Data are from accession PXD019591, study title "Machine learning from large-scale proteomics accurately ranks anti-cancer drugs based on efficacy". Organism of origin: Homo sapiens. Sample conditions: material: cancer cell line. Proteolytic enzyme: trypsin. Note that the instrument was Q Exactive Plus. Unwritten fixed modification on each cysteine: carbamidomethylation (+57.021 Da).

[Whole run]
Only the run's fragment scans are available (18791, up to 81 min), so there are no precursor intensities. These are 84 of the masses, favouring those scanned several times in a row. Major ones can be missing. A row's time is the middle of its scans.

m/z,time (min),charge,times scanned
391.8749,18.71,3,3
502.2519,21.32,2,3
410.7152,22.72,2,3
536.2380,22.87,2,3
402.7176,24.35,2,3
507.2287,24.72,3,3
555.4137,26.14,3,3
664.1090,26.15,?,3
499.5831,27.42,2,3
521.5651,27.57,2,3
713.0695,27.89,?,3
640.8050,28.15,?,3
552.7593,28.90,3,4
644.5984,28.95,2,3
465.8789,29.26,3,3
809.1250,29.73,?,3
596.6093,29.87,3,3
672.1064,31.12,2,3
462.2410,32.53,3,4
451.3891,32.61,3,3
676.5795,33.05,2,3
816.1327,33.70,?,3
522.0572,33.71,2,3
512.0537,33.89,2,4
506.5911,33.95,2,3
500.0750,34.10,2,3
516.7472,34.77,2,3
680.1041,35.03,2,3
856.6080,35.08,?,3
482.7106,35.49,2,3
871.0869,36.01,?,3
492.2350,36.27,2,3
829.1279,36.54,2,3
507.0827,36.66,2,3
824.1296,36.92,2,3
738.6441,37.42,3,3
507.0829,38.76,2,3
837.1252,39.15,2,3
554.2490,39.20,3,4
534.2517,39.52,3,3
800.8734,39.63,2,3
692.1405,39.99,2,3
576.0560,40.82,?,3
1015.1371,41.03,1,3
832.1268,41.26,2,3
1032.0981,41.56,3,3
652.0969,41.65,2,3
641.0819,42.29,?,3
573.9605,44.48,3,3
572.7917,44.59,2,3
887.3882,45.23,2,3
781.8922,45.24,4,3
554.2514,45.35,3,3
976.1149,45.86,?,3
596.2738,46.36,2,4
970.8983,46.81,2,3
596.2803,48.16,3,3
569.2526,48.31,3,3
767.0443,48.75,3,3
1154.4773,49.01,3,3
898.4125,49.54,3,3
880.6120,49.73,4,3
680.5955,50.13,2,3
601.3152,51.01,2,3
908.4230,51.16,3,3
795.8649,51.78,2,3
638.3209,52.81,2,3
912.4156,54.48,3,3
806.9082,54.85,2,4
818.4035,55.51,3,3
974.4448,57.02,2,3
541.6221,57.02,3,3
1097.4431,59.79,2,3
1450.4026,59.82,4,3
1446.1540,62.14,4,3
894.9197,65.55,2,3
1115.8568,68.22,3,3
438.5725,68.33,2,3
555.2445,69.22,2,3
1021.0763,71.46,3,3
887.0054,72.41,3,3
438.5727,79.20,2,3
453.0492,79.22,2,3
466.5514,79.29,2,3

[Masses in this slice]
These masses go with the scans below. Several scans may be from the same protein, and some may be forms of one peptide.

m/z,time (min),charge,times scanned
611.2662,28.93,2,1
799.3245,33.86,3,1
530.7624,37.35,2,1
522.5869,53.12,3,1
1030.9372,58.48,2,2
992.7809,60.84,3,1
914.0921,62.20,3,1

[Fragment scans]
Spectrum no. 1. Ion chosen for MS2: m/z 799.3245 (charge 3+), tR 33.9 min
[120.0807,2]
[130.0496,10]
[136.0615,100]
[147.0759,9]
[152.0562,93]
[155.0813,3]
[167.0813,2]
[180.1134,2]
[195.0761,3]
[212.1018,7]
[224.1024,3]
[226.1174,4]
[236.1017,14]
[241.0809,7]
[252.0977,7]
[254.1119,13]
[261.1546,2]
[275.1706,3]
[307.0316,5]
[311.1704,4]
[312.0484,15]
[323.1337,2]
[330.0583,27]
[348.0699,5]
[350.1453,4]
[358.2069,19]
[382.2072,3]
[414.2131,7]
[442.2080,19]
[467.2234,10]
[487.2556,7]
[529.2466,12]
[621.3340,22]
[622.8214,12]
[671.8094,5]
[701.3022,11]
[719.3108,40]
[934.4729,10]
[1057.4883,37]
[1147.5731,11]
Best candidate: unidentified

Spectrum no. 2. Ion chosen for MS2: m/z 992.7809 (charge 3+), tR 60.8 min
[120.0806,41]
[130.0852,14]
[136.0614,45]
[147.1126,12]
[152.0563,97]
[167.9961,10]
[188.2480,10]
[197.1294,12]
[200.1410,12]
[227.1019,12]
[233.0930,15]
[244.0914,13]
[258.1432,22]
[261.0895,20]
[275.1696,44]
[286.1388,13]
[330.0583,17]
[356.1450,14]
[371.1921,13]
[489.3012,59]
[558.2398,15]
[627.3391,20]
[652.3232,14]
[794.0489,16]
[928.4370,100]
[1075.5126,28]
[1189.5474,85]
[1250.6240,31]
Best candidate: RLLEDGEDFNLGDALDSSNS[+79.9663]MQTIQK - doubtful; else RLLEDGEDFNLGDALDS[+79.9663]SNSMQTIQK - doubtful; else RLLEDGEDFNLGDALDSS[+79.9663]NSMQTIQK - doubtful
Same sequence; the site is what is uncertain.
Labelled peaks for the first candidate:
[120.0806,41] immonium F
[130.0852,14] y1-NH3
[136.0614,45] ?
[147.1126,12] y1
[152.0563,97] ?
[167.9961,10] ?
[188.2480,10] ?
[197.1294,12] ?
[200.1410,12] ?
[227.1019,12] ?
[233.0930,15] ?
[244.0914,13] int GDA
[258.1432,22] y2-NH3
[261.0895,20] ?
[275.1696,44] y2
[286.1388,13] int LGD
[330.0583,17] ?
[356.1450,14] ?
[371.1921,13] ?
[489.3012,59] y4
[558.2398,15] ?
[627.3391,20] b5
[652.3232,14] ?
[794.0489,16] ?
[928.4370,100] b8
[1075.5126,28] b9
[1189.5474,85] b10
[1250.6240,31] ?

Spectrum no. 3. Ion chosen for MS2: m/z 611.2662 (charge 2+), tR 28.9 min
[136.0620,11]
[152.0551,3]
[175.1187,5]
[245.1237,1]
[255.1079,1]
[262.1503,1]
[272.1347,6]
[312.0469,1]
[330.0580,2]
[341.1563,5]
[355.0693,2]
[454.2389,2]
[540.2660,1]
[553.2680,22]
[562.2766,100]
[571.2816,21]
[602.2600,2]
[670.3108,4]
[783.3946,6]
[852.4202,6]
Best candidate: RDS[+79.9663]LGTYSSR - confident
Labelled peaks:
[136.0620,11] ?
[152.0551,3] ?
[175.1187,5] y1
[245.1237,1] y2-NH3
[255.1079,1] b2-NH3
[262.1503,1] y2
[272.1347,6] b2
[312.0469,1] ?
[330.0580,2] ?
[341.1563,5] b3-H3PO4
[355.0693,2] ?
[454.2389,2] b4-H3PO4
[540.2660,1] ?
[553.2680,22] ?
[562.2766,100] prec-H3PO4²⁺
[571.2816,21] ?
[602.2600,2] prec-H2O²⁺
[670.3108,4] y6
[783.3946,6] y7
[852.4202,6] y8-H3PO4

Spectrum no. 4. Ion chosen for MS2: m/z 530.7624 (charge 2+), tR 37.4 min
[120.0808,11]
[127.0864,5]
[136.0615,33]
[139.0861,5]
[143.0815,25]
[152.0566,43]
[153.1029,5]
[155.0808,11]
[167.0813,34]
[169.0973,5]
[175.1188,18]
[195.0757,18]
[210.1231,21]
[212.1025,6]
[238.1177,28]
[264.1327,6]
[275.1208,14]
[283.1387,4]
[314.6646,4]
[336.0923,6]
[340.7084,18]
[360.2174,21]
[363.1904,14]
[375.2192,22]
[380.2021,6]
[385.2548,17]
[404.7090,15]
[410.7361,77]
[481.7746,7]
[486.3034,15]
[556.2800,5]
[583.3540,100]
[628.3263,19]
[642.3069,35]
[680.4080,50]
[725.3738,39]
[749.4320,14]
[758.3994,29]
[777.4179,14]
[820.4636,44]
Best candidate: AAAS[+79.9663]PPTPIR - confident
Labelled peaks:
[120.0808,11] ?
[127.0864,5] ?
[136.0615,33] ?
[139.0861,5] ?
[143.0815,25] b2
[152.0566,43] ?
[153.1029,5] ?
[155.0808,11] ?
[167.0813,34] ?
[169.0973,5] ?
[175.1188,18] y1
[195.0757,18] ?
[210.1231,21] ?
[212.1025,6] ?
[238.1177,28] ?
[264.1327,6] ?
[275.1208,14] ?
[283.1387,4] b4-H3PO4
[314.6646,4] ?
[336.0923,6] int AS[+79.9663]P
[340.7084,18] y6²⁺
[360.2174,21] ?
[363.1904,14] ?
[375.2192,22] y7-H3PO4²⁺
[380.2021,6] ?
[385.2548,17] y3
[404.7090,15] ?
[410.7361,77] y8-H3PO4²⁺
[481.7746,7] prec-H3PO4²⁺
[486.3034,15] y4
[556.2800,5] ?
[583.3540,100] y5
[628.3263,19] ?
[642.3069,35] ?
[680.4080,50] y6
[725.3738,39] ?
[749.4320,14] y7-H3PO4
[758.3994,29] ?
[777.4179,14] ?
[820.4636,44] y8-H3PO4

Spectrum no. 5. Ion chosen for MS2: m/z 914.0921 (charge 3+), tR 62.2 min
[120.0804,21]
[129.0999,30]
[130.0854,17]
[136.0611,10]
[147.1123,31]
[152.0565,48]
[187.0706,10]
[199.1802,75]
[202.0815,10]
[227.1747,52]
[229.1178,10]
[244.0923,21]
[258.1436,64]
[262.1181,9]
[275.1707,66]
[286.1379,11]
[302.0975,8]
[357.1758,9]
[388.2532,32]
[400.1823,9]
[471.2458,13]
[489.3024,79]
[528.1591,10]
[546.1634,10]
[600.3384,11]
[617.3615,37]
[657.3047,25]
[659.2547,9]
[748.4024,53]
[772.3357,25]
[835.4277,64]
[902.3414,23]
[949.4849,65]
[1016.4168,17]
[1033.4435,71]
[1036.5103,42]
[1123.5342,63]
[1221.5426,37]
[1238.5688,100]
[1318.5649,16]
Best candidate: LLEDGEDFNLGDALDSSNSMQTIQK - confident
Labelled peaks:
[120.0804,21] immonium F
[129.0999,30] ?
[130.0854,17] y1-NH3
[136.0611,10] ?
[147.1123,31] y1
[152.0565,48] ?
[187.0706,10] int GE
[199.1802,75] a2
[202.0815,10] int SN
[227.1747,52] b2
[229.1178,10] int LD
[244.0923,21] int GDA
[258.1436,64] y2-NH3
[262.1181,9] int FN
[275.1707,66] y2
[286.1379,11] int LGD
[302.0975,8] int EDG
[357.1758,9] int LGDA
[388.2532,32] y3
[400.1823,9] int NLGD
[471.2458,13] b4
[489.3024,79] y4
[528.1591,10] ?
[546.1634,10] ?
[600.3384,11] y5-NH3
[617.3615,37] y5
[657.3047,25] b6
[659.2547,9] ?
[748.4024,53] y6
[772.3357,25] b7
[835.4277,64] y7
[902.3414,23] ?
[949.4849,65] y8
[1016.4168,17] b9-NH3
[1033.4435,71] b9
[1036.5103,42] y9
[1123.5342,63] y10
[1221.5426,37] y11-NH3
[1238.5688,100] y11
[1318.5649,16] b12

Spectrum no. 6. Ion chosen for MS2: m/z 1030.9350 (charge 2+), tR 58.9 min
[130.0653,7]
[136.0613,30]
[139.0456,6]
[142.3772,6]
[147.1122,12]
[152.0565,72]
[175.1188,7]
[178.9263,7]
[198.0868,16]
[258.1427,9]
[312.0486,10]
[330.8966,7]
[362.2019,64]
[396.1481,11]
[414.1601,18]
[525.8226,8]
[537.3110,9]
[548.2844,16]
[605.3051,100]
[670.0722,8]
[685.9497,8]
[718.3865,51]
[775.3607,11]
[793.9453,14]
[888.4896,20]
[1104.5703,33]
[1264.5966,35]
Best candidate: DTQS[+79.9663]PSTCSEGLLGWSQK - fairly confident
Labelled peaks:
[130.0653,7] ?
[136.0613,30] ?
[139.0456,6] ?
[142.3772,6] ?
[147.1122,12] y1
[152.0565,72] ?
[175.1188,7] ?
[178.9263,7] ?
[198.0868,16] ?
[258.1427,9] y2-NH3
[312.0486,10] ?
[330.8966,7] ?
[362.2019,64] y3
[396.1481,11] ?
[414.1601,18] b4-H3PO4
[525.8226,8] ?
[537.3110,9] ?
[548.2844,16] y4
[605.3051,100] y5
[670.0722,8] ?
[685.9497,8] ?
[718.3865,51] y6
[775.3607,11] y14²⁺
[793.9453,14] ?
[888.4896,20] y8
[1104.5703,33] y10
[1264.5966,35] y11

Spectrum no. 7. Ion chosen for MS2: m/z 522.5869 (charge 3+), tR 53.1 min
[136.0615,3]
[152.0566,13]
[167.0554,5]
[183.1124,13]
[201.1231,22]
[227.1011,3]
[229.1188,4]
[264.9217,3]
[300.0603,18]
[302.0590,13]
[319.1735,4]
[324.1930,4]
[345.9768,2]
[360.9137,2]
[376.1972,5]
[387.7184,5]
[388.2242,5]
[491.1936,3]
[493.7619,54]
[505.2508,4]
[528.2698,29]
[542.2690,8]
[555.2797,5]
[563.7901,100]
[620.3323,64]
Best candidate: EVLAS[+79.9663]PDRLWGSR - confident
Labelled peaks:
[136.0615,3] ?
[152.0566,13] ?
[167.0554,5] ?
[183.1124,13] ?
[201.1231,22] a2
[227.1011,3] ?
[229.1188,4] b2
[264.9217,3] ?
[300.0603,18] ?
[302.0590,13] ?
[319.1735,4] y3
[324.1930,4] b3-H2O
[345.9768,2] ?
[360.9137,2] ?
[376.1972,5] ?
[387.7184,5] y6²⁺
[388.2242,5] ?
[491.1936,3] ?
[493.7619,54] y8²⁺
[505.2508,4] y4
[528.2698,29] y9-H3PO4²⁺
[542.2690,8] ?
[555.2797,5] ?
[563.7901,100] y10-H3PO4²⁺
[620.3323,64] y11-H3PO4²⁺

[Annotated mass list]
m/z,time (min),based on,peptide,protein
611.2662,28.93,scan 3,RDS[+79.9663]LGTYSSR,TNKS1BP1
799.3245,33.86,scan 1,unassigned,-
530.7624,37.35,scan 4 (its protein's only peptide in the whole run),AAAS[+79.9663]PPTPIR,PSRC1 (rests on one peptide)
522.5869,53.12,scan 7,EVLAS[+79.9663]PDRLWGSR,TNKS1BP1
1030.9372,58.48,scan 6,DTQS[+79.9663]PSTCSEGLLGWSQK,TNKS1BP1
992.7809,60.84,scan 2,RLLEDGEDFNLGDALDSSNS[+79.9663]MQTIQK (site uncertain),KRT18 (or a close relative)
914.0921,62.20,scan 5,LLEDGEDFNLGDALDSSNSMQTIQK,KRT18 (or a close relative)

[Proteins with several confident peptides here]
- Scans 2 and 5: 2 peptides of Keratin, type I cytoskeletal 18 (KRT18, P05783). These scans cover residues 382-407 of its 430 residues.
- Scans 3, 6 and 7: 3 peptides of 182 kDa tankyrase-1-binding protein (TNKS1BP1, Q9C0C2). These scans cover residues 174-186, 709-726 and 870-879 of its 1729 residues.